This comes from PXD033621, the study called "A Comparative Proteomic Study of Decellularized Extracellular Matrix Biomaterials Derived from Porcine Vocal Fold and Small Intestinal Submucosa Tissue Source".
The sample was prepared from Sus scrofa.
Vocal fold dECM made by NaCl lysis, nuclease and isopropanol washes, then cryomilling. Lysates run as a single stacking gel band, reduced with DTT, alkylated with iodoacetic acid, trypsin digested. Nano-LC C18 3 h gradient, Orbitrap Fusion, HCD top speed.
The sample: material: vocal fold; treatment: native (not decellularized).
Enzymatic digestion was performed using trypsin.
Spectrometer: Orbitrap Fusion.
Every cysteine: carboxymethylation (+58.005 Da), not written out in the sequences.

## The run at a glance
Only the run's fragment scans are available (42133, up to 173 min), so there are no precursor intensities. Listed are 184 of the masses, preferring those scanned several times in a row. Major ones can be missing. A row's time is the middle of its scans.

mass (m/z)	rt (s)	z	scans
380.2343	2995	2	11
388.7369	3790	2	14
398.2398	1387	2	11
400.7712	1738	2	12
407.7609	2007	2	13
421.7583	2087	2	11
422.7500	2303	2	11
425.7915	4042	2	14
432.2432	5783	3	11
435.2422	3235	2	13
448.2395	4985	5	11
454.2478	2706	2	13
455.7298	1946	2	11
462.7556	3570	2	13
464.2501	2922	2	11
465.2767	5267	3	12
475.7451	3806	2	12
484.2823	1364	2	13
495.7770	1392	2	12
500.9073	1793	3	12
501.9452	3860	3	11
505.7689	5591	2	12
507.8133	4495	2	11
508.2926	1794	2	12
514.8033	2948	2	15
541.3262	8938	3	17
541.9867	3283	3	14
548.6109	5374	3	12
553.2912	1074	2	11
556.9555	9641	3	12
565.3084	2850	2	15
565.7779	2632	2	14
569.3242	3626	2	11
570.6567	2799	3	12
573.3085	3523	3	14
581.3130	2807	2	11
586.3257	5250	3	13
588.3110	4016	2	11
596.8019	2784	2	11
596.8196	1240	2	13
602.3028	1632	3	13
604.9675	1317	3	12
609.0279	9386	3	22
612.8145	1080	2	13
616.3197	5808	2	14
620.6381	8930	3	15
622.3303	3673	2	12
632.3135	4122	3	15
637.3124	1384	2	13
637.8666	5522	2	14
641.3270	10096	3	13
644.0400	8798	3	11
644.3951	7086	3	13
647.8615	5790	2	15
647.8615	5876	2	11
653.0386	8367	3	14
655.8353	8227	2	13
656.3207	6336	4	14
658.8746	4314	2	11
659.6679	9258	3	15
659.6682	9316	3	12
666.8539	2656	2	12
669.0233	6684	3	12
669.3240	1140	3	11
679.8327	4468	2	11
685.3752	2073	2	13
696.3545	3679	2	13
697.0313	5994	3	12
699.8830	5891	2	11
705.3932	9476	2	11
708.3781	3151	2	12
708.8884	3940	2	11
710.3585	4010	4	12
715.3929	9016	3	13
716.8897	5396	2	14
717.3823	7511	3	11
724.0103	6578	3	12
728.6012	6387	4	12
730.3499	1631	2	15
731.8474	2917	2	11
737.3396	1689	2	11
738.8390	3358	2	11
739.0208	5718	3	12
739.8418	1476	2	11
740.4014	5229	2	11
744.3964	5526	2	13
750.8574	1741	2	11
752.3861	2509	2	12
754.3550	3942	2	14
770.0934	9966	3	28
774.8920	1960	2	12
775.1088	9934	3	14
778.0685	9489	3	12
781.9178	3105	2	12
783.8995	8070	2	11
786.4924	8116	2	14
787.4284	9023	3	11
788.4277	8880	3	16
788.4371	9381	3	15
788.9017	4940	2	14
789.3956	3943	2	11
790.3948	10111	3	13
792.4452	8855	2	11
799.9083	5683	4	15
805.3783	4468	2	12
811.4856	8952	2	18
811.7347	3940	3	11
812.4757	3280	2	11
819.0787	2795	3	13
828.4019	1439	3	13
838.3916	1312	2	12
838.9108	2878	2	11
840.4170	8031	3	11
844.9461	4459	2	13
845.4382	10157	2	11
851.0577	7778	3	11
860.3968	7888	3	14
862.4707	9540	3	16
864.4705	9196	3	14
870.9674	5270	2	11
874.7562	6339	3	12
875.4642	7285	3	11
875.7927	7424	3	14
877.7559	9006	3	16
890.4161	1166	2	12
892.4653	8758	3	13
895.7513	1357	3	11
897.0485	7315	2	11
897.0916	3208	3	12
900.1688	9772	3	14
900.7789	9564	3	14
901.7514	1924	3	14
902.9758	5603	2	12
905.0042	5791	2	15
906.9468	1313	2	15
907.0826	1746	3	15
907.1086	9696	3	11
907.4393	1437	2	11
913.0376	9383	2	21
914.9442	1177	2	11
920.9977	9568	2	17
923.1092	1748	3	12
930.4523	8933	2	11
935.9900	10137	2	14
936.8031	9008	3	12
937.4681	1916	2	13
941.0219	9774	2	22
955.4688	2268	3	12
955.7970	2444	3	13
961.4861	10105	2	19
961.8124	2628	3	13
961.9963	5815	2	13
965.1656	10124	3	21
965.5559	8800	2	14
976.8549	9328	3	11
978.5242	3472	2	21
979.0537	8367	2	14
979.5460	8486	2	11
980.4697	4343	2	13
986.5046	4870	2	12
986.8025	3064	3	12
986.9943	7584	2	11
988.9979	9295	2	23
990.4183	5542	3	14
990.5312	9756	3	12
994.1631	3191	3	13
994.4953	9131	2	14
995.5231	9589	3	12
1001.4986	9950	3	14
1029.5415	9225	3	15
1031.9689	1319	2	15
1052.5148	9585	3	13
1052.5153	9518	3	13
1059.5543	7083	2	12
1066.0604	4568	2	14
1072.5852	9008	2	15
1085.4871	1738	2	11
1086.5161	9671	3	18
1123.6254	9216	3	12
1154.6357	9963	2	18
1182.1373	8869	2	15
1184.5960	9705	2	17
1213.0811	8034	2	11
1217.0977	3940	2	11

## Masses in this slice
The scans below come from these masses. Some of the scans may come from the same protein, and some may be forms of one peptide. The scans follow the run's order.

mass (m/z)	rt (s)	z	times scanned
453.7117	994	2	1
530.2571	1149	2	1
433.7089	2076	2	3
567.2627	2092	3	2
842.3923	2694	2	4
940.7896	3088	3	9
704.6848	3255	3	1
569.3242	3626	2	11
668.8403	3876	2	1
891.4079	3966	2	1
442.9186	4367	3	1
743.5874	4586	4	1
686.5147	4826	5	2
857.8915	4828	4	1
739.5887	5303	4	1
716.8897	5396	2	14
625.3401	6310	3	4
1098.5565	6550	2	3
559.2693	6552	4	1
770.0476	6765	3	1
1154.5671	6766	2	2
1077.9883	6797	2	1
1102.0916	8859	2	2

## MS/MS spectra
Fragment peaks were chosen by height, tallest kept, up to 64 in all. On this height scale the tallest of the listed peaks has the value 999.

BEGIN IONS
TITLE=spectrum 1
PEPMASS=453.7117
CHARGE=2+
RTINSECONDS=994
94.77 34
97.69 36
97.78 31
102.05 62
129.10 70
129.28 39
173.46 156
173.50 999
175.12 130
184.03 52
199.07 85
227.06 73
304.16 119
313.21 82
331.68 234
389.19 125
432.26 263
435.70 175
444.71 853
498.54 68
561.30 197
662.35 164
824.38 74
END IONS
Peptide: EDTEKER
P(correct): 99%
Lower-ranked matches: none close
Protein: Troponin I, cardiac muscle (TNNI2, Q4JH15)
Fragment annotation:
| m/z | ion |
|---|---|
| 444.71 | parent-H2O²⁺ |
| 432.26 | y3 |
| 331.68 | y5²⁺ |
| 561.30 | y4 |
| 662.35 | y5 |
| 175.12 | y1 |
| 389.19 | y6²⁺ |
| 304.16 | y2 |
| 227.06 | b2-H2O |
| 102.05 | a1 |

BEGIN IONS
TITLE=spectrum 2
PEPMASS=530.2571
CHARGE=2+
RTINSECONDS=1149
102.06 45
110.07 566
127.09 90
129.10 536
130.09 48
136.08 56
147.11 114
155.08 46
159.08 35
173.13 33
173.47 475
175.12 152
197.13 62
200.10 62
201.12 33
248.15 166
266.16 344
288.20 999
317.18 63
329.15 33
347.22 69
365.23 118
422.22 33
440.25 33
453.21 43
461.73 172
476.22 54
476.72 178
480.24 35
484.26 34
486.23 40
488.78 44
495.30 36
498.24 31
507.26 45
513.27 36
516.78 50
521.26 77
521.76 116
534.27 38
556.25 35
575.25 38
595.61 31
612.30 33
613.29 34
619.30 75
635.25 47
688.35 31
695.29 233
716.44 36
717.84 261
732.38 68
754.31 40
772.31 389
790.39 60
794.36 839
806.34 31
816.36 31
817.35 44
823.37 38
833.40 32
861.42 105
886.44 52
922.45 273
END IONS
Peptide: HKVCMDLR
P(correct): 99%
Lower-ranked matches: none close
Protein: Troponin I, cardiac muscle (TNNI2, Q4JH15)
Fragment annotation:
| m/z | ion |
|---|---|
| 288.20 | y2 |
| 794.36 | y6 |
| 110.07 | immonium H |
| 772.31 | b6 |
| 266.16 | b2 |
| 922.45 | y7 |
| 695.29 | y5 |
| 461.73 | y7²⁺ |
| 248.15 | b2-H2O |
| 175.12 | y1 |
| 365.23 | b3 |
| 521.26 | parent-H2O²⁺ |
| 347.22 | b3-H2O |
| 453.21 | y7-NH3²⁺ |
| 754.31 | b6-H2O |
| 534.27 | y4 |
| 329.15 | b5²⁺ |

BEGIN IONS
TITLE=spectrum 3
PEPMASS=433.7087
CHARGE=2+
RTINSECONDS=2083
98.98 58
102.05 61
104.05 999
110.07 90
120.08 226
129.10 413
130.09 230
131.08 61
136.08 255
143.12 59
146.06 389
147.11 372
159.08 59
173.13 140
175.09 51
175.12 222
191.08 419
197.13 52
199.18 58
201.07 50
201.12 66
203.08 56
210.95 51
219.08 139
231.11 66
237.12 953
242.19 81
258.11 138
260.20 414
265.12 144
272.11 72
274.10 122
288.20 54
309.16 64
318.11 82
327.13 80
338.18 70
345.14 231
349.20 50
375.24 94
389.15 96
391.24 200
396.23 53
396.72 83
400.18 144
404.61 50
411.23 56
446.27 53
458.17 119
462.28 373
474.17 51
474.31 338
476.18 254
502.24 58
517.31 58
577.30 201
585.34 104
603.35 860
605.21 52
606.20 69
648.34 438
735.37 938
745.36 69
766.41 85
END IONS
Peptide: MSADAMLK
P(correct): 99%
Lower-ranked matches: none close
Protein: Troponin I, cardiac muscle (TNNI2, Q4JH15)
Fragment annotation:
| m/z | ion |
|---|---|
| 104.05 | immonium M |
| 735.37 | y7 |
| 648.34 | y6 |
| 191.08 | a2 |
| 260.20 | y2 |
| 129.10 | y1-H2O |
| 462.28 | y4 |
| 147.11 | y1 |
| 476.18 | b5 |
| 345.14 | internal SADA |
| 130.09 | y1-NH3 |
| 577.30 | y5 |
| 391.24 | y3 |
| 219.08 | b2 |
| 258.11 | internal ADA |
| 274.10 | internal SAD |
| 458.17 | b5-H2O |
| 389.15 | internal ADAM |
| 318.11 | internal DAM |
| 242.19 | y2-H2O |
| 272.11 | b3-H2O |
| 131.08 | internal SA-CO |
| 159.08 | internal SA |
| 203.08 | internal AM |
| 175.09 | internal AM-CO |
| 201.07 | b2-H2O |

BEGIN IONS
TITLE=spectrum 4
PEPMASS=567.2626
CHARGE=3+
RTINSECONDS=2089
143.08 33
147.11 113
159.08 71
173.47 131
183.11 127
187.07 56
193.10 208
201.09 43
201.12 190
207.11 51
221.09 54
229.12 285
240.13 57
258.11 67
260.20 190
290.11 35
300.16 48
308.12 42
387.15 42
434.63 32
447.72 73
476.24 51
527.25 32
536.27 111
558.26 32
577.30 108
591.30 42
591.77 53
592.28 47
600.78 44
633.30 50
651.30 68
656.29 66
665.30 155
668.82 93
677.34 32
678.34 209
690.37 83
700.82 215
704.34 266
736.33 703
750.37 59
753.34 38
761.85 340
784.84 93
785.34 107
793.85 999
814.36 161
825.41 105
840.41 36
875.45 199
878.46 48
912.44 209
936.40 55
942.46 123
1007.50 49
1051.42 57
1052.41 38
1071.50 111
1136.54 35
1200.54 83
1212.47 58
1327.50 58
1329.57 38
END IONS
Peptide: IDAAEEEKYDM(ox)EIK
P(correct): 99%
Lower-ranked matches: none close
Protein: Troponin I, cardiac muscle (TNNI2, Q4JH15)
Fragment annotation:
| m/z | ion |
|---|---|
| 793.85 | y13²⁺ |
| 736.33 | y12²⁺ |
| 761.85 | y13-CH4SO²⁺ |
| 229.12 | b2 |
| 704.34 | y12-CH4SO²⁺ |
| 700.82 | y11²⁺ |
| 260.20 | y2 |
| 201.12 | a2 |
| 814.36 | y6 |
| 665.30 | y10²⁺ |
| 942.46 | y7 |
| 147.11 | y1 |
| 536.27 | y4 |
| 1071.50 | y8 |
| 785.34 | y13-NH3²⁺ |
| 668.82 | y11-CH4SO²⁺ |
| 784.84 | y13-H2O²⁺ |
| 1200.54 | y9 |
| 159.08 | internal DA-CO |
| 651.30 | y5 |
| 258.11 | internal DAA |
| 656.29 | y10-H2O²⁺ |
| 750.37 | y6-CH4SO |
| 187.07 | internal DA |
| 591.77 | y9-H2O²⁺ |
| 633.30 | y5-H2O |
| 1007.50 | y8-CH4SO |
| 878.46 | y7-CH4SO |
| 300.16 | b3 |
| 600.78 | y9²⁺ |
| 201.09 | internal AE |
| 387.15 | internal DAAE |
| 1329.57 | y10 |
| 1136.54 | y9-CH4SO |
| 143.08 | internal AA |
| 527.25 | y8-H2O²⁺ |
Probably mixed in: GYSFTTTAER [z=2] - b2 221.09, b3 308.12, y4 476.24, y5 577.30, y6 678.34, y7 825.41, y8 912.44

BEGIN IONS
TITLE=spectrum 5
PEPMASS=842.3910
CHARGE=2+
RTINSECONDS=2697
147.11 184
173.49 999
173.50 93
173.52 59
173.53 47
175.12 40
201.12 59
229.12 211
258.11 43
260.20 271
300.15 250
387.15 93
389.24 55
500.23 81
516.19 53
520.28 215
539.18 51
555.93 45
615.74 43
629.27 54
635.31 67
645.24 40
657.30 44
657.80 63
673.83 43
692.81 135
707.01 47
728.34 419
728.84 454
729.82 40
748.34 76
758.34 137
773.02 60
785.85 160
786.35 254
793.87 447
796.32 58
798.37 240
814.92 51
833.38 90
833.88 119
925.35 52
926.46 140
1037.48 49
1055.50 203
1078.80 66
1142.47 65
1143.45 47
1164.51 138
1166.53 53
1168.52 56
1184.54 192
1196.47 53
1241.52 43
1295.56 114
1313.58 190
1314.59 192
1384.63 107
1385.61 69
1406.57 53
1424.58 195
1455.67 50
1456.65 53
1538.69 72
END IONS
Relative to scan 4, the neutral mass is about 16.00 Da lighter. Shared peaks include that scan's b2, b3, y1 and y2. Moved by the same mass: that scan's y4 to 520.28, y5 to 635.31, y6 to 798.37, y7 to 926.46, y8 to 1055.50.
Peptide: IDAAEEEKYDMEIK
P(correct): 99%
Lower-ranked matches: none close
Protein: Troponin I, cardiac muscle (TNNI2, Q4JH15)
Fragment annotation:
| m/z | ion |
|---|---|
| 728.84 | y12²⁺ iso1 |
| 728.34 | y12²⁺ |
| 260.20 | y2 |
| 786.35 | y13²⁺ iso1 |
| 300.15 | b3 |
| 798.37 | y6 |
| 520.28 | y4 |
| 229.12 | b2 |
| 1055.50 | y8 |
| 1424.58 | b12 |
| 1314.59 | y10 iso1 |
| 1184.54 | y9 |
| 1313.58 | y10 |
| 147.11 | y1 |
| 785.85 | y13²⁺ |
| 926.46 | y7 |
| 1164.51 | b10 |
| 692.81 | y11²⁺ |
| 833.88 | parent-NH3²⁺ |
| 1295.56 | b11 |
| 1384.63 | y11 |
| 387.15 | internal DAAE |
| 833.38 | parent-H2O²⁺ |
| 500.23 | b5 |
| 635.31 | y5 |
| 657.80 | y10²⁺ iso1 |
| 201.12 | a2 |
| 389.24 | y3 |
| 629.27 | b6 |
| 1166.53 | y9-H2O |
| 1406.57 | b12-H2O |
| 539.18 | internal YDME |
| 1455.67 | y12 |
| 657.30 | y10²⁺ |
| 258.11 | internal DAA |

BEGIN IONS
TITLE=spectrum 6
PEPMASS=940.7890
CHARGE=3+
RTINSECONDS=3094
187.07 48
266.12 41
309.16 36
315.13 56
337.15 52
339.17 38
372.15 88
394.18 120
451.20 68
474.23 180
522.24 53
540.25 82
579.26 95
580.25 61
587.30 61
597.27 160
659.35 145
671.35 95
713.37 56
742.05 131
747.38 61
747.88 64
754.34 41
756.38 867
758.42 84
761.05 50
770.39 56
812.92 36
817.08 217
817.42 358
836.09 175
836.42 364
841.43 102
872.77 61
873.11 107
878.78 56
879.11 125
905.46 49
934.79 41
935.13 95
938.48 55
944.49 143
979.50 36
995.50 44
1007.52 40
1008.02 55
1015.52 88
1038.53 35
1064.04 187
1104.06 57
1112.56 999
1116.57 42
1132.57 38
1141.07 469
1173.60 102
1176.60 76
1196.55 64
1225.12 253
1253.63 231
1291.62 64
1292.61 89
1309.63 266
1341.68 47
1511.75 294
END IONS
Peptide: no peptide assigned

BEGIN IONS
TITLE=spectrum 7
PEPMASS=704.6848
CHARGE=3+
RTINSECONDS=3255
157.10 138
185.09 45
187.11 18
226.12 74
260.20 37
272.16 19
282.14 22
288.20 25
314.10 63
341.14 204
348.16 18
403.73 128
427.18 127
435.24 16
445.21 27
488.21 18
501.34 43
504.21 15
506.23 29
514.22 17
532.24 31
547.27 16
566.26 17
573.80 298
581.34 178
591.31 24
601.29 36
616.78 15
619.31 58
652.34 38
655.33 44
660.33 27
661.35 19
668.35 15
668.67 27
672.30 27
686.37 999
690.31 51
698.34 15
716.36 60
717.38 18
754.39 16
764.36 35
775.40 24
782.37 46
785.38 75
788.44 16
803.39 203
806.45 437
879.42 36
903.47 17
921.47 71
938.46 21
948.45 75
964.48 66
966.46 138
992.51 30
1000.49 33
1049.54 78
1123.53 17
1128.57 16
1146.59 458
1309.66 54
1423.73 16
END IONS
Peptide: SPPSYSALYPGADPQPSHLK
P(correct): 99%
Lower-ranked matches: none close
Protein: Synaptopodin (A0A8D1PNB7)
Fragment annotation:
| m/z | ion |
|---|---|
| 1146.59 | y11 |
| 806.45 | y7 |
| 573.80 | y11²⁺ |
| 341.14 | internal DPQ |
| 803.39 | b8 |
| 581.34 | y5 |
| 966.46 | b9 |
| 157.10 | a2 |
| 403.73 | y7²⁺ |
| 1049.54 | y10 |
| 785.38 | b8-H2O |
| 948.45 | b9-H2O |
| 226.12 | internal PQ |
| 921.47 | y8 |
| 964.48 | y18²⁺ |
| 619.31 | internal PSYSAL |
| 1309.66 | y12 |
| 690.31 | b7 |
| 185.09 | b2 |
| 655.33 | y12²⁺ |
| 260.20 | y2 |
| 532.24 | b5 |
| 992.51 | y9 |
| 445.21 | internal PPSY |
| 672.30 | b7-H2O |
| 775.40 | a8 |
| 282.14 | b3 |
| 938.46 | a9 |
| 272.16 | internal SAL |
| 348.16 | internal PSY |
| 566.26 | internal PGADPQ |
| 903.47 | y8-H2O |
| 514.22 | b5-H2O |
| 435.24 | internal PSHL |
| 788.44 | y7-H2O |
| 1128.57 | y11-H2O |

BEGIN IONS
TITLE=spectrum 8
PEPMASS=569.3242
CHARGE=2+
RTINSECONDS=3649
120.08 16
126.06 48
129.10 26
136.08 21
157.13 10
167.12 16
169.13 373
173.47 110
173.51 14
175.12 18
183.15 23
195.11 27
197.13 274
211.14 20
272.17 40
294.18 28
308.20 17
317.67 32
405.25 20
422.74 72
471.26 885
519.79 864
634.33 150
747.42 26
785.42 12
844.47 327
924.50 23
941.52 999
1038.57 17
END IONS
Peptide: VPPPLPQFSR
P(correct): 99%
Lower-ranked matches: none close
Protein: Creatine kinase S-type, mitochondrial (CKMT2, A0A4X1T6K3)
Fragment annotation:
| m/z | ion |
|---|---|
| 941.52 | y8 |
| 471.26 | y8²⁺ |
| 519.79 | y9²⁺ |
| 169.13 | a2 |
| 844.47 | y7 |
| 197.13 | b2 |
| 634.33 | y5 |
| 422.74 | y7²⁺ |
| 317.67 | y5²⁺ |
| 294.18 | b3 |
| 195.11 | internal PP |
| 747.42 | y6 |
| 924.50 | y8-NH3 |
| 183.15 | internal PL-CO |
| 211.14 | internal PL |
| 405.25 | internal PPPL |
| 175.12 | y1 |
| 308.20 | internal PPL |
| 1038.57 | y9 |
| 120.08 | immonium F |
| 167.12 | internal PP-CO |

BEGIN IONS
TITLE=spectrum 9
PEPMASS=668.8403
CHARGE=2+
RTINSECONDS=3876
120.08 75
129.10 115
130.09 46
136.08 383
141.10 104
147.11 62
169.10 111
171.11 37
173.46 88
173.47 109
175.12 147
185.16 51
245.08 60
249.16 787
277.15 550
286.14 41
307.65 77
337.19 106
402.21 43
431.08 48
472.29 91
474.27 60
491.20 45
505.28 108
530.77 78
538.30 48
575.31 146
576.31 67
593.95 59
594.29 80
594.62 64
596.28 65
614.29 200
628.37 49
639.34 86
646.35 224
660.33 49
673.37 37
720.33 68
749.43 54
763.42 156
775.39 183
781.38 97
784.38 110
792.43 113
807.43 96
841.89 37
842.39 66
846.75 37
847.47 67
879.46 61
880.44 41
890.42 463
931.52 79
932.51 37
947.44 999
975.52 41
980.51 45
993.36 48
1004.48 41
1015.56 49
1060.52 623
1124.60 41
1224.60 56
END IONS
Peptide: LYIGDEATALDR
P(correct): 99%
Lower-ranked matches: none close
Protein: Dual specificity phosphatase 29 (DUSP29, P0C596)
Fragment annotation:
| m/z | ion |
|---|---|
| 947.44 | y9 |
| 249.16 | a2 |
| 1060.52 | y10 |
| 277.15 | b2 |
| 890.42 | y8 |
| 136.08 | immonium Y |
| 646.35 | y6 |
| 775.39 | y7 |
| 175.12 | y1 |
| 575.31 | y5 |
| 530.77 | y10²⁺ |
| 245.08 | internal DE |
| 474.27 | y4 |
| 660.33 | parent-NH3²⁺ |
| 286.14 | internal IGD |
| 171.11 | internal IG |

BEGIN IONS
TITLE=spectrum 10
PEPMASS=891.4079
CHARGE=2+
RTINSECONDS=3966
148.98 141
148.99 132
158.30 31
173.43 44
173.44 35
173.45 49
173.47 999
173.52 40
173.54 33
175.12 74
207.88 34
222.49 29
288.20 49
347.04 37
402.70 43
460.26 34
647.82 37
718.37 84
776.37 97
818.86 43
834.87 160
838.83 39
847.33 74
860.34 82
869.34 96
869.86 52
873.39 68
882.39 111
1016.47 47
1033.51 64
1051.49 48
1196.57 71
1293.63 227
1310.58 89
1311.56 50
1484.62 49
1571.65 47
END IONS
Peptide: LPSSSSGDQFGSGDWVR
P(correct): 99%
Lower-ranked matches: none close
Protein: Beta-sarcoglycan (SGCB, B0FMQ4)
Fragment annotation:
| m/z | ion |
|---|---|
| 834.87 | y16²⁺ |
| 882.39 | parent-H2O²⁺ |
| 776.37 | y7 |
| 1310.58 | y12 |
| 175.12 | y1 |
| 1484.62 | y14 |
| 1051.49 | y9 |
| 1571.65 | y15 |
| 460.26 | y3 |

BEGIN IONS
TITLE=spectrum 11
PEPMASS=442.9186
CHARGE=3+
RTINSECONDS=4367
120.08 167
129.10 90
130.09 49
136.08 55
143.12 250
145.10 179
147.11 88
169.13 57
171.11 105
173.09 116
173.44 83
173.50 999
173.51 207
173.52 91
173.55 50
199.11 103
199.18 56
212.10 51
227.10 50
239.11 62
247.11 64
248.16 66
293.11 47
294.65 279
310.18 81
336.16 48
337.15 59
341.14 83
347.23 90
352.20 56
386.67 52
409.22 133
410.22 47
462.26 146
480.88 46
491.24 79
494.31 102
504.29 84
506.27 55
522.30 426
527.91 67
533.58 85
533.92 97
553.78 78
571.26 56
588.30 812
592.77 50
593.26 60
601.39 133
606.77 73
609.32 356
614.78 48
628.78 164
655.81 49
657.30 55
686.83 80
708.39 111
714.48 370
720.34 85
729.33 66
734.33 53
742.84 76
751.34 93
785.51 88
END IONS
Peptide: THLGLPVFN(deam)TVK
P(correct): 99%
Lower-ranked matches: none close
Protein: Succinate--CoA ligase [ADP/GDP-forming] subunit alpha, mitochondrial (SUCLG1, O19069)
Fragment annotation:
| m/z | ion |
|---|---|
| 522.30 | b5 |
| 609.32 | y5 |
| 120.08 | immonium F |
| 462.26 | y4 |
| 409.22 | b4 |
| 708.39 | y6 |
| 494.31 | a5 |
| 129.10 | y1-H2O |
| 347.23 | y3 |
| 147.11 | y1 |
| 504.29 | b5-H2O |
| 310.18 | b6²⁺ |
| 239.11 | b2 |
| 352.20 | b3 |
| 130.09 | y1-NH3 |

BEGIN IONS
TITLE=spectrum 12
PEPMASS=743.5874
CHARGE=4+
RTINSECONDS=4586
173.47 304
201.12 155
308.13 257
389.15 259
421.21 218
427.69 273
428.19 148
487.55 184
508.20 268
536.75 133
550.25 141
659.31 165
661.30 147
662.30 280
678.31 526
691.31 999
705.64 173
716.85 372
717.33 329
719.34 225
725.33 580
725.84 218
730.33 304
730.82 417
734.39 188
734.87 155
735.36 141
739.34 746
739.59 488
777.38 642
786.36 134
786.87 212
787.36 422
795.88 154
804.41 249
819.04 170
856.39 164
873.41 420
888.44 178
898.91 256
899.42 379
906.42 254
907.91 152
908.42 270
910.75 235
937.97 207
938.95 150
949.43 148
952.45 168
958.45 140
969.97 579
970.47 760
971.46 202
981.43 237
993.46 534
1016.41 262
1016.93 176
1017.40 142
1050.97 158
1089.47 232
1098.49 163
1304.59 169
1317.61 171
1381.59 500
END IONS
Peptide: QNYLSEHCPPLHLPGSM(ox)SEVQELCK
P(correct): 90%
Lower-ranked matches: none close
Protein: Troponin I, cardiac muscle (TNNI2, Q4JH15)
Fragment annotation:
| m/z | ion |
|---|---|
| 691.31 | y12²⁺ |
| 970.47 | y17²⁺ iso1 |
| 739.34 | b12²⁺ |
| 777.38 | y6 |
| 969.97 | y17²⁺ |
| 993.46 | y8 |
| 678.31 | y5 |
| 1381.59 | y12 |
| 787.36 | b13-NH3²⁺ |
| 730.82 | b12-NH3²⁺ |
| 717.33 | b6-H2O |
| 730.33 | b12-H2O²⁺ |
| 427.69 | b7-H2O²⁺ |
| 508.20 | b8-H2O²⁺ |
| 389.15 | b3-NH3 |
| 308.13 | y2 |
| 906.42 | y7 |
| 981.43 | b17-NH3²⁺ |
| 1089.47 | b19-NH3²⁺ |
| 421.21 | y3 |
| 786.87 | b13-H2O²⁺ |
| 937.97 | y17-CH4SO²⁺ |
| 659.31 | y12-CH4SO²⁺ |
| 201.12 | internal LS |
| 795.88 | b13²⁺ |
| 907.91 | b16-NH3²⁺ |
| 428.19 | b7-NH3²⁺ |
| 661.30 | y5-NH3 |
| 550.25 | y4 |

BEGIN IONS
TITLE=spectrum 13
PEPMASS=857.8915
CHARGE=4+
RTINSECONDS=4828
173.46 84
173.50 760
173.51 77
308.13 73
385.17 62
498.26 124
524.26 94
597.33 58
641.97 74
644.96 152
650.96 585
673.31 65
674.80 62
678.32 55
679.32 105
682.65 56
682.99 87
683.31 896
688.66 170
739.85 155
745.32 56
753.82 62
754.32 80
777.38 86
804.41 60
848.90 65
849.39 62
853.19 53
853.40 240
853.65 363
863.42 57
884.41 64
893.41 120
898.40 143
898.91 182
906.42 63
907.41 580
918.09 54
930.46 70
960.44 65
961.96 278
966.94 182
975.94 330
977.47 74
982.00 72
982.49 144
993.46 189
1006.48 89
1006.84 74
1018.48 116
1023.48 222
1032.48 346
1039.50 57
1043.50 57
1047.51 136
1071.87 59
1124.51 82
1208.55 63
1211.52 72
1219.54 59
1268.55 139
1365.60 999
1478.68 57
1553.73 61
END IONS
Compared with scan 12, this peptide measures about 457.22 Da heavier. Shared peaks include that scan's y2, y5, y6, y7 and y8.
Peptide: ESEKQNYLSEHCPPLHLPGSMSEVQELCK
P(correct): 99%
Lower-ranked matches: none close
Protein: Troponin I, cardiac muscle (TNNI2, Q4JH15)
Fragment annotation:
| m/z | ion |
|---|---|
| 1365.60 | y12 |
| 683.31 | y12²⁺ |
| 650.96 | b16³⁺ |
| 907.41 | b15²⁺ |
| 1032.48 | b17²⁺ |
| 975.94 | b16²⁺ |
| 961.96 | y17²⁺ |
| 1023.48 | b17-H2O²⁺ |
| 993.46 | y8 |
| 898.91 | b15-H2O²⁺ iso1 |
| 966.94 | b16-H2O²⁺ |
| 688.66 | b17³⁺ |
| 739.85 | y13²⁺ |
| 898.40 | b15-H2O²⁺ |
| 1268.55 | y11 |
| 777.38 | y6 |
| 1124.51 | y9 |
| 754.32 | b12²⁺ iso1 |
| 308.13 | y2 |
| 1211.52 | y10 |
| 673.31 | b11²⁺ |
| 960.44 | b25³⁺ |
| 1208.55 | b10 |
| 906.42 | y7 |
| 753.82 | b12²⁺ |
| 674.80 | y12-NH3²⁺ |
| 1478.68 | y13 |
| 678.32 | y5 |

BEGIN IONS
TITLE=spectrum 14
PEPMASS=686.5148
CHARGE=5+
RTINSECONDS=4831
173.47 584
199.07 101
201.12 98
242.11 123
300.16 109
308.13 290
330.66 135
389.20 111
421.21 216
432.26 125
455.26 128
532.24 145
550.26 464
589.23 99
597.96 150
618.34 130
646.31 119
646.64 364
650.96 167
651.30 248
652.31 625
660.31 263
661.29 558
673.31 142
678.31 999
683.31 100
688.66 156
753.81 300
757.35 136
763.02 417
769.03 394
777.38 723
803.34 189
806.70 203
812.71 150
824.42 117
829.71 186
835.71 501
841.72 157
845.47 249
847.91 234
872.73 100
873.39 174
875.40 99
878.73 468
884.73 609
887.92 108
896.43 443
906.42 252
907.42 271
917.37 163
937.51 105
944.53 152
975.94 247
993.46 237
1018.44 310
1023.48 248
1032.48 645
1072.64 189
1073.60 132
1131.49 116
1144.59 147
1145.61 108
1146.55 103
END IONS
The same neutral mass as scan 13, in a different charge state and at about the same time. Shared peaks include that scan's b16³⁺, b17²⁺, b17³⁺, y2, y5, y6, y7 and y8.
Peptide: ESEKQNYLSEHCPPLHLPGSMSEVQELCK
P(correct): 90%
Lower-ranked matches: none close
Protein: Troponin I, cardiac muscle (TNNI2, Q4JH15)
Fragment annotation:
| m/z | ion |
|---|---|
| 678.31 | y5 |
| 777.38 | y6 |
| 1032.48 | b17²⁺ |
| 884.73 | b23³⁺ |
| 661.29 | y5-NH3 |
| 550.26 | y4 |
| 769.03 | b20³⁺ |
| 753.81 | b12²⁺ |
| 308.13 | y2 |
| 907.42 | b15²⁺ |
| 660.31 | y5-H2O |
| 906.42 | y7 |
| 651.30 | b16³⁺ iso1 |
| 1023.48 | b17-H2O²⁺ |
| 975.94 | b16²⁺ |
| 993.46 | y8 |
| 421.21 | y3 |
| 650.96 | b16³⁺ |
| 841.72 | b22³⁺ |
| 688.66 | b17³⁺ |
| 812.71 | b21³⁺ |
| 532.24 | y4-H2O |
| 673.31 | b11²⁺ |
| 330.66 | y5-H2O²⁺ |
| 242.11 | internal PGS |
| 389.20 | y6²⁺ |
| 199.07 | b2-H2O |
| 589.23 | internal PGSMSE |
| 201.12 | internal LS |

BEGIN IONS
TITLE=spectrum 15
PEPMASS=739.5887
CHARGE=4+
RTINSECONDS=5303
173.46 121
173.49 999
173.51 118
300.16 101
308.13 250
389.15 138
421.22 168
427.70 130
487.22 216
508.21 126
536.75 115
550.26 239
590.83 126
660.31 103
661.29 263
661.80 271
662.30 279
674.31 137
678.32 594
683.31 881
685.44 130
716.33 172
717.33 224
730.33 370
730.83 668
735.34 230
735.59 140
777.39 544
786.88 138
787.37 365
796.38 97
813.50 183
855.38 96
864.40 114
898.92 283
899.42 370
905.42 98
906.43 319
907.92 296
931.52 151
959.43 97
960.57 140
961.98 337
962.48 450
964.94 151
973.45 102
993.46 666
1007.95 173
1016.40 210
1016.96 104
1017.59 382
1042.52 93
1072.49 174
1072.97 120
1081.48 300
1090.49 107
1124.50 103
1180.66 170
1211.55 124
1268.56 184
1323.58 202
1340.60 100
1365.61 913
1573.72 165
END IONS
Compared with scan 12, the neutral mass is about 15.99 Da lighter. Shared peaks include scan 12's y2, y3, y4, y5, y6, y7 and y8. Shifted by that mass, divided by the ion's charge: that scan's y12 to 1365.61, y12²⁺ to 683.31, y17²⁺ to 961.98.
Peptide: QNYLSEHCPPLHLPGSMSEVQELCK
P(correct): 99%
Lower-ranked matches: none close
Protein: Troponin I, cardiac muscle (TNNI2, Q4JH15)
Fragment annotation:
| m/z | ion |
|---|---|
| 1365.61 | y12 |
| 683.31 | y12²⁺ |
| 730.83 | b12-NH3²⁺ |
| 993.46 | y8 |
| 678.32 | y5 |
| 777.39 | y6 |
| 962.48 | y17²⁺ iso1 |
| 730.33 | b12-H2O²⁺ |
| 787.37 | b13-NH3²⁺ |
| 961.98 | y17²⁺ |
| 906.43 | y7 |
| 1081.48 | b19-NH3²⁺ |
| 907.92 | b16-NH3²⁺ |
| 662.30 | b11-H2O²⁺ iso1 |
| 661.80 | b11-H2O²⁺ |
| 661.29 | y5-NH3 |
| 308.13 | y2 |
| 550.26 | y4 |
| 735.34 | b6 |
| 717.33 | b6-H2O |
| 1323.58 | b11-NH3 |
| 1268.56 | y11 |
| 421.22 | y3 |
| 1573.72 | b13-NH3 |
| 389.15 | b3-NH3 |
| 786.88 | b13-H2O²⁺ |
| 674.31 | y12-H2O²⁺ |
| 427.70 | b7-H2O²⁺ |
| 508.21 | b8-H2O²⁺ |
| 1211.55 | y10 |
| 864.40 | b15-NH3²⁺ |
| 1016.96 | b18-NH3²⁺ |
| 1124.50 | y9 |
| 660.31 | y5-H2O |
| 973.45 | b17-NH3²⁺ |
| 1340.60 | b11 |
| 855.38 | b7-NH3 |

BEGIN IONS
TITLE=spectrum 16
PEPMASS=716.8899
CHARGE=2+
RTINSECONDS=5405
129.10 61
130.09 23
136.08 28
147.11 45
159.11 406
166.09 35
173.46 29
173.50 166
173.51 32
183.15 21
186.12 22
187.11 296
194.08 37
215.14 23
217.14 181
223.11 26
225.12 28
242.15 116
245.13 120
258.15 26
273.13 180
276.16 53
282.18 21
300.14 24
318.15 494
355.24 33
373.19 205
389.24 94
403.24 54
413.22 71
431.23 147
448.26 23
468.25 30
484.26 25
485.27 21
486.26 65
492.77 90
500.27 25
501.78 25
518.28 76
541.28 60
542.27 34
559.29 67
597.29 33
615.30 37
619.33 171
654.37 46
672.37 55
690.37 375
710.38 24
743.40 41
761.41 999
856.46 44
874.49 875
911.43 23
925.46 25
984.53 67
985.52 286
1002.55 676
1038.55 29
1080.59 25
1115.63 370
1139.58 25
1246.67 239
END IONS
Peptide: SVMLQIAATELEK
P(correct): 99%
Lower-ranked matches: none close
Protein: Troponin I, cardiac muscle (TNNI2, Q4JH15)
Fragment annotation:
| m/z | ion |
|---|---|
| 761.41 | y7 |
| 874.49 | y8 |
| 1002.55 | y9 |
| 318.15 | b3 |
| 159.11 | a2 |
| 690.37 | y6 |
| 1115.63 | y10 |
| 187.11 | b2 |
| 985.52 | y9-NH3 |
| 1246.67 | y11 |
| 373.19 | internal MLQ |
| 217.14 | internal ML-CO |
| 619.33 | y5 |
| 431.23 | b4 |
| 245.13 | internal ML |
| 242.15 | internal LQ |
| 389.24 | y3 |
| 492.77 | y9-H2O²⁺ |
| 518.28 | y4 |
| 413.22 | b4-H2O |
| 984.53 | y9-H2O |
| 559.29 | b5 |
| 129.10 | y1-H2O |
| 541.28 | b5-H2O |
| 672.37 | b6 |
| 403.24 | a4 |
| 276.16 | y2 |
| 654.37 | b6-H2O |
| 147.11 | y1 |
| 355.24 | internal LQI |
| 258.15 | y2-H2O |
| 500.27 | y4-H2O |
| 501.78 | y9²⁺ |
| 300.14 | b3-H2O |
| 130.09 | y1-NH3 |

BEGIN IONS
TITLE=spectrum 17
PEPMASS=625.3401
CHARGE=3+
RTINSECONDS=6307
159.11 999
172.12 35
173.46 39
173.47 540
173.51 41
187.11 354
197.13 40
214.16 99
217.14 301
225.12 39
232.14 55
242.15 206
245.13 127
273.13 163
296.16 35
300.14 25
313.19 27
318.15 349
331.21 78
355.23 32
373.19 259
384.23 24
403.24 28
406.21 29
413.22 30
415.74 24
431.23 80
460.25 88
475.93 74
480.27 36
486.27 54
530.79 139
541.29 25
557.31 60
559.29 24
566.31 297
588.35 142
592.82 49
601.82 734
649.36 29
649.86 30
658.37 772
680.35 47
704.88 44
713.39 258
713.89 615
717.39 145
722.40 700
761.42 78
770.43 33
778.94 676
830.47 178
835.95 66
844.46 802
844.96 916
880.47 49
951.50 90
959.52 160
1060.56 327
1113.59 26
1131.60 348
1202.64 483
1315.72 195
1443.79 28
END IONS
Relative to scan 16, the neutral mass is about 441.23 Da heavier. The peaks in common include that scan's b2, b3, b4 and b5. Moved by the same mass: that scan's y1 to 588.35 (y5 here), y2 to 717.39 (y6 here), y3 to 830.47 (y7 here), y4 to 959.52 (y8 here), y5 to 1060.56 (y9 here).
Peptide: SVMLQIAATELEKEVGR
P(correct): 99%
Lower-ranked matches: none close
Protein: Troponin I, cardiac muscle (TNNI2, Q4JH15)
Fragment annotation:
| m/z | ion |
|---|---|
| 159.11 | a2 |
| 844.96 | y15²⁺ iso1 |
| 844.46 | y15²⁺ |
| 658.37 | y12²⁺ |
| 601.82 | y11²⁺ |
| 722.40 | y13²⁺ |
| 778.94 | y14²⁺ |
| 713.89 | y13-NH3²⁺ |
| 1202.64 | y11 |
| 187.11 | b2 |
| 318.15 | b3 |
| 1131.60 | y10 |
| 1060.56 | y9 |
| 217.14 | internal ML-CO |
| 566.31 | y10²⁺ |
| 373.19 | internal MLQ |
| 713.39 | y13-H2O²⁺ |
| 242.15 | internal LQ |
| 1315.72 | y12 |
| 830.47 | y7 |
| 959.52 | y8 |
| 717.39 | y6 |
| 588.35 | y5 |
| 530.79 | y9²⁺ |
| 245.13 | internal ML |
| 214.16 | internal LQ-CO |
| 460.25 | y4 |
| 431.23 | b4 |
| 331.21 | y3 |
| 835.95 | y15-NH3²⁺ |
| 232.14 | y2 |
| 592.82 | y11-H2O²⁺ |
| 770.43 | y14-NH3²⁺ |
| 355.23 | internal LQI |
| 649.86 | y12-H2O²⁺ iso1 |
| 413.22 | b4-H2O |
| 649.36 | y12-H2O²⁺ |
| 403.24 | a4 |
| 1443.79 | y13 |
| 313.19 | internal QIA |
| 1113.59 | y10-H2O |
| 300.14 | b3-H2O |
| 541.29 | b5-H2O |
| 384.23 | internal QIAA |
| 415.74 | y7²⁺ |
| 559.29 | b5 |

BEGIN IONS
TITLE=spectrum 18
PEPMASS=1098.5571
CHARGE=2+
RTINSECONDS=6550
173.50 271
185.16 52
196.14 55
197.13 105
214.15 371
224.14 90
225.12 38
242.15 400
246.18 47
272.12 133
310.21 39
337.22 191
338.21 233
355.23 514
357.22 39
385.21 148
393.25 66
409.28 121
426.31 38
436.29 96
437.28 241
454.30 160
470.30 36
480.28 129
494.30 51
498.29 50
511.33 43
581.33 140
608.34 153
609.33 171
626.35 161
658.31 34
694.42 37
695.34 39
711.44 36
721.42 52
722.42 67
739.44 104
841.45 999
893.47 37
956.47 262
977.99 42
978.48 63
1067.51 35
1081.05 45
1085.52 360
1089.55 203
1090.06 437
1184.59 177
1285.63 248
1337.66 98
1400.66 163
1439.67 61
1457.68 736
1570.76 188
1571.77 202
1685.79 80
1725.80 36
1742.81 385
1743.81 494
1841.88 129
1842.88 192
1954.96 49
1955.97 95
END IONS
Peptide: QILVGDIGDTVEDPYTSFVK
P(correct): 99%
Lower-ranked matches: none close
Protein: Cofilin-2 (CFL2, Q5G6V9)
Fragment annotation:
| m/z | ion |
|---|---|
| 841.45 | y7 |
| 1457.68 | y13 |
| 355.23 | b3 |
| 1743.81 | y16 iso1 |
| 1090.06 | parent-NH3²⁺ |
| 242.15 | b2 |
| 1742.81 | y16 |
| 214.15 | a2 |
| 1085.52 | y9 |
| 956.47 | y8 |
| 1285.63 | y11 |
| 437.28 | b4-NH3 |
| 338.21 | b3-NH3 |
| 1089.55 | parent-H2O²⁺ |
| 1571.77 | y14 iso1 |
| 1842.88 | y17 iso1 |
| 337.22 | b3-H2O |
| 1570.76 | y14 |
| 1184.59 | y10 |
| 609.33 | b6-NH3 |
| 1400.66 | y12 |
| 626.35 | b6 |
| 454.30 | b4 |
| 608.34 | b6-H2O |
| 385.21 | internal LVGD |
| 581.33 | y5 |
| 272.12 | internal VGD |
| 480.28 | y4 |
| 1841.88 | y17 |
| 739.44 | b7 |
| 1337.66 | b13-H2O |
| 436.29 | b4-H2O |
| 1955.97 | y18 iso1 |
| 224.14 | b2-H2O |
| 1685.79 | y15 |
| 393.25 | y3 |
| 978.48 | y18²⁺ iso1 |
| 1439.67 | y13-H2O |
| 721.42 | b7-H2O |
| 494.30 | b5-NH3 |
| 1954.96 | y18 |
| 246.18 | y2 |
| 511.33 | b5 |
| 977.99 | y18²⁺ |
| 695.34 | internal PYTSFV |
| 426.31 | a4 |
| 225.12 | b2-NH3 |
| 893.47 | b9-H2O |
| 711.44 | a7 |
| 1725.80 | y16-NH3 |
| 1067.51 | y9-H2O |

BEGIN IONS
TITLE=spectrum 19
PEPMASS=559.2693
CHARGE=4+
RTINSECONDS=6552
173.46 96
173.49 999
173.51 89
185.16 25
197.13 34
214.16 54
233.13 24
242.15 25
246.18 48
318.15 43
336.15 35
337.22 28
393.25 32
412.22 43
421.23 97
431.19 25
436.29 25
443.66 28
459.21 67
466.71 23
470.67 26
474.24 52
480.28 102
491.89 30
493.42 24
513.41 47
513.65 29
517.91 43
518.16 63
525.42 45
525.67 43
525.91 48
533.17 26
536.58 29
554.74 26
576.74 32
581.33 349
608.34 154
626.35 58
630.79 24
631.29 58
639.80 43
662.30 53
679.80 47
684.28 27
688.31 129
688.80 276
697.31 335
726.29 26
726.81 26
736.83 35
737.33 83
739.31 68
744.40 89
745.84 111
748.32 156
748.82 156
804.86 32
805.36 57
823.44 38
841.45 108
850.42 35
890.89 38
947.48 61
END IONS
Compared with scan 18, the neutral mass is about 37.95 Da heavier. Recurring here: that scan's b2, b6, y2, y3, y4, y5 and y7.
Peptide: QILVGDIGDTVEDPYTSFVK and a calcium ion in place of two protons (+37.947 Da), position not fixed by the fragments
P(correct): 90%
Lower-ranked matches: none close
Protein: Cofilin-2 (CFL2, Q5G6V9)
Fragment annotation:
| m/z | ion |
|---|---|
| 581.33 | y5 |
| 748.82 | y13²⁺ iso1 |
| 748.32 | y13²⁺ |
| 608.34 | b6-H2O |
| 841.45 | y7 |
| 480.28 | y4 |
| 421.23 | y7²⁺ |
| 744.40 | y6 |
| 739.31 | y13-H2O²⁺ |
| 626.35 | b6 |
| 805.36 | y14²⁺ iso1 |
| 214.16 | a2 |
| 662.30 | y11²⁺ |
| 246.18 | y2 |
| 318.15 | internal TSF-H2O |
| 412.22 | y7-H2O²⁺ |
| 823.44 | y7-H2O |
| 890.89 | y16²⁺ |
| 336.15 | internal TSF |
| 197.13 | y3²⁺ |
| 804.86 | y14²⁺ |
| 393.25 | y3 |
| 337.22 | b3-H2O |
| 436.29 | b4-H2O |
| 242.15 | b2 |

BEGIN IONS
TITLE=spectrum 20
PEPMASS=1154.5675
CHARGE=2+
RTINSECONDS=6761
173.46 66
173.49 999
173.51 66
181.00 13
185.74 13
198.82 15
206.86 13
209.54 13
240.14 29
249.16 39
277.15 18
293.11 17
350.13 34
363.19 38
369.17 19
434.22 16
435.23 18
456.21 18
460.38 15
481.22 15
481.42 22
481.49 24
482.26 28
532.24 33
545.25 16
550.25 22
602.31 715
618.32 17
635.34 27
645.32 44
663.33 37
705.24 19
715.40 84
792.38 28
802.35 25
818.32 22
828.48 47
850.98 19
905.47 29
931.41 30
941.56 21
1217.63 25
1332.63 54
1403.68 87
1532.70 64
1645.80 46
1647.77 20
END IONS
Peptide: IYEGSILEADCDILIPAASEK
P(correct): 99%
Lower-ranked matches: none close
Protein: Glutamate dehydrogenase 1, mitochondrial (GLUD1, P42174)
Fragment annotation:
| m/z | ion |
|---|---|
| 602.31 | y6 |
| 1403.68 | y13 |
| 715.40 | y7 |
| 1532.70 | y14 |
| 1332.63 | y12 |
| 828.48 | y8 |
| 1645.80 | y15 |
| 645.32 | b6-H2O |
| 249.16 | a2 |
| 363.19 | y3 |
| 663.33 | b6 |
| 350.13 | internal YEG |
| 532.24 | b5-H2O |
| 240.14 | internal PAA |
| 905.47 | b8 |
| 635.34 | a6 |
| 550.25 | b5 |
| 941.56 | y9 |
| 277.15 | b2 |
| 456.21 | internal PAASE |
| 293.11 | internal YE |
| 434.22 | y4 |

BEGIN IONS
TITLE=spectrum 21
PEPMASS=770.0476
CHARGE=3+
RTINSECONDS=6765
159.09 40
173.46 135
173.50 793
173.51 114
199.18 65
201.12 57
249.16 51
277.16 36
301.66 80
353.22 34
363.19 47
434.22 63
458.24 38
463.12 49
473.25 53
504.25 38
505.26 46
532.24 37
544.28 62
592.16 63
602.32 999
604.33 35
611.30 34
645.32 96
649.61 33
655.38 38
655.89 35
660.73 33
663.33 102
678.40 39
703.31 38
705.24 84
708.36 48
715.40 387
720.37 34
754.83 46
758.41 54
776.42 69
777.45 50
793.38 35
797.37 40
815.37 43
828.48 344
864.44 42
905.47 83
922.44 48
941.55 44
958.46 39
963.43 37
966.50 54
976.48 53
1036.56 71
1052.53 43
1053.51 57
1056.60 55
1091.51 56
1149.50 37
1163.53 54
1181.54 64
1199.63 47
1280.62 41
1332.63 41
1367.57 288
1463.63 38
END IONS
The same neutral mass as scan 20, at another charge and at about the same time. Shared peaks include scan 20's b6, b8, y3, y4, y6, y7, y8 and y12.
Peptide: IYEGSILEADCDILIPAASEK
P(correct): 99%
Lower-ranked matches: none close
Protein: Glutamate dehydrogenase 1, mitochondrial (GLUD1, P42174)
Fragment annotation:
| m/z | ion |
|---|---|
| 602.32 | y6 |
| 715.40 | y7 |
| 828.48 | y8 |
| 1367.57 | b12 |
| 663.33 | b6 |
| 645.32 | b6-H2O |
| 905.47 | b8 |
| 301.66 | y6²⁺ |
| 776.42 | b7 |
| 434.22 | y4 |
| 201.12 | internal SI |
| 1091.51 | b10 |
| 1056.60 | y10 |
| 758.41 | b7-H2O |
| 249.16 | a2 |
| 463.12 | internal ADCD |
| 363.19 | y3 |
| 505.26 | y5 |
| 1332.63 | y12 |
| 532.24 | b5-H2O |
| 277.16 | b2 |
| 353.22 | internal IPAA |

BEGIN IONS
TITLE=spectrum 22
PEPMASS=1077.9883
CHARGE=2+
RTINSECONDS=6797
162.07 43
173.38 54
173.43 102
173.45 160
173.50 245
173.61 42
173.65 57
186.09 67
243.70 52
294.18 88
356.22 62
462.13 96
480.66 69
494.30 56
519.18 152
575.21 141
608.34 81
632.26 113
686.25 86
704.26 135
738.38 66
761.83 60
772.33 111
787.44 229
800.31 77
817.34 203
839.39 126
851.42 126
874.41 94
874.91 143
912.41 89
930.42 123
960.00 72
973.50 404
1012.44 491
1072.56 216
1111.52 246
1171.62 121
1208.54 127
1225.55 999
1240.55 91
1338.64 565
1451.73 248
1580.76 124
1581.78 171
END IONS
Peptide: GQCDLELINVCNENSLFK
P(correct): 99%
Lower-ranked matches: none close
Protein: Clathrin heavy chain (CLTC, A0A8D1AA85)
Fragment annotation:
| m/z | ion |
|---|---|
| 1225.55 | y10 |
| 1338.64 | y11 |
| 1012.44 | y8 |
| 1451.73 | y12 |
| 1111.52 | y9 |
| 817.34 | b7 |
| 1581.78 | y13 iso1 |
| 519.18 | internal CDLE |
| 575.21 | b5 |
| 704.26 | b6 |
| 1208.54 | y10-NH3 |
| 851.42 | y7 |
| 1580.76 | y13 |
| 930.42 | b8 |
| 462.13 | b4 |
| 912.41 | b8-H2O |
| 294.18 | y2 |
| 686.25 | b6-H2O |
| 608.34 | y5 |
| 800.31 | b7-NH3 |
| 186.09 | b2 |
| 356.22 | internal LEL |
| 494.30 | y4 |

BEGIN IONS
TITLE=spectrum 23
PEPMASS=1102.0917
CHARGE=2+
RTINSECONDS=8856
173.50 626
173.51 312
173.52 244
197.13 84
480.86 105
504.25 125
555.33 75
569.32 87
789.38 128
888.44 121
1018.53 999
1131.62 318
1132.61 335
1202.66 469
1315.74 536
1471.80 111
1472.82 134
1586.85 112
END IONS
Peptide: AAVFDLDGVLALPSITTSWAR
P(correct): 90%
Lower-ranked matches: none close
Protein: Bifunctional epoxide hydrolase 2 (EPHX2, Q6Q2C2)
Fragment annotation:
| m/z | ion |
|---|---|
| 1018.53 | y9 |
| 1315.74 | y12 |
| 1202.66 | y11 |
| 1131.62 | y10 |
| 789.38 | b8 |
| 504.25 | b5 |
| 888.44 | b9 |
| 1586.85 | y15 |
| 1471.80 | y14 |

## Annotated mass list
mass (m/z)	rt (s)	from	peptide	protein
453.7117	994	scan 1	EDTEKER	TNNI2
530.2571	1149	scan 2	HKVCMDLR	TNNI2
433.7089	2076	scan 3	MSADAMLK	TNNI2
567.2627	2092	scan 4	IDAAEEEKYDM(ox)EIK	TNNI2
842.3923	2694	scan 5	IDAAEEEKYDMEIK	TNNI2
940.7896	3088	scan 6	unknown	-
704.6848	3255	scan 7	SPPSYSALYPGADPQPSHLK	Synaptopodin (A0A8D1PNB7)
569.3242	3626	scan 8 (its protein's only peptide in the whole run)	VPPPLPQFSR	CKMT2 (rests on one peptide)
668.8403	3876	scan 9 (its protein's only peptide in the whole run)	LYIGDEATALDR	DUSP29 (rests on one peptide)
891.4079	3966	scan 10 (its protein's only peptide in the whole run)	LPSSSSGDQFGSGDWVR	SGCB (rests on one peptide)
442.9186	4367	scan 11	THLGLPVFN(deam)TVK	SUCLG1
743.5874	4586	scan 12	QNYLSEHCPPLHLPGSM(ox)SEVQELCK	TNNI2
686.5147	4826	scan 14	ESEKQNYLSEHCPPLHLPGSMSEVQELCK	TNNI2
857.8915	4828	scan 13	ESEKQNYLSEHCPPLHLPGSMSEVQELCK	TNNI2
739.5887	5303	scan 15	QNYLSEHCPPLHLPGSMSEVQELCK	TNNI2
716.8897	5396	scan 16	SVMLQIAATELEK	TNNI2
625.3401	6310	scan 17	SVMLQIAATELEKEVGR	TNNI2
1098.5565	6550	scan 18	QILVGDIGDTVEDPYTSFVK	CFL2
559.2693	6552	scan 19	QILVGDIGDTVEDPYTSFVK, carrying a calcium ion in place of two protons (+37.947 Da) at an undetermined site	CFL2
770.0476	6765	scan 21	IYEGSILEADCDILIPAASEK	GLUD1
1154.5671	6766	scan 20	IYEGSILEADCDILIPAASEK	GLUD1
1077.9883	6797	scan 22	GQCDLELINVCNENSLFK	CLTC
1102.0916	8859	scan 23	AAVFDLDGVLALPSITTSWAR	EPHX2

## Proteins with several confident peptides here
- Scans 1, 2, 3, 4, 5, 12, 13, 14, 15, 16 and 17: 8 peptides of Troponin I, cardiac muscle (TNNI2, Q4JH15). These scans cover residues 20-36, 38-66, 72-85, 117-124, 131-138 and 147-153 of its 182 residues.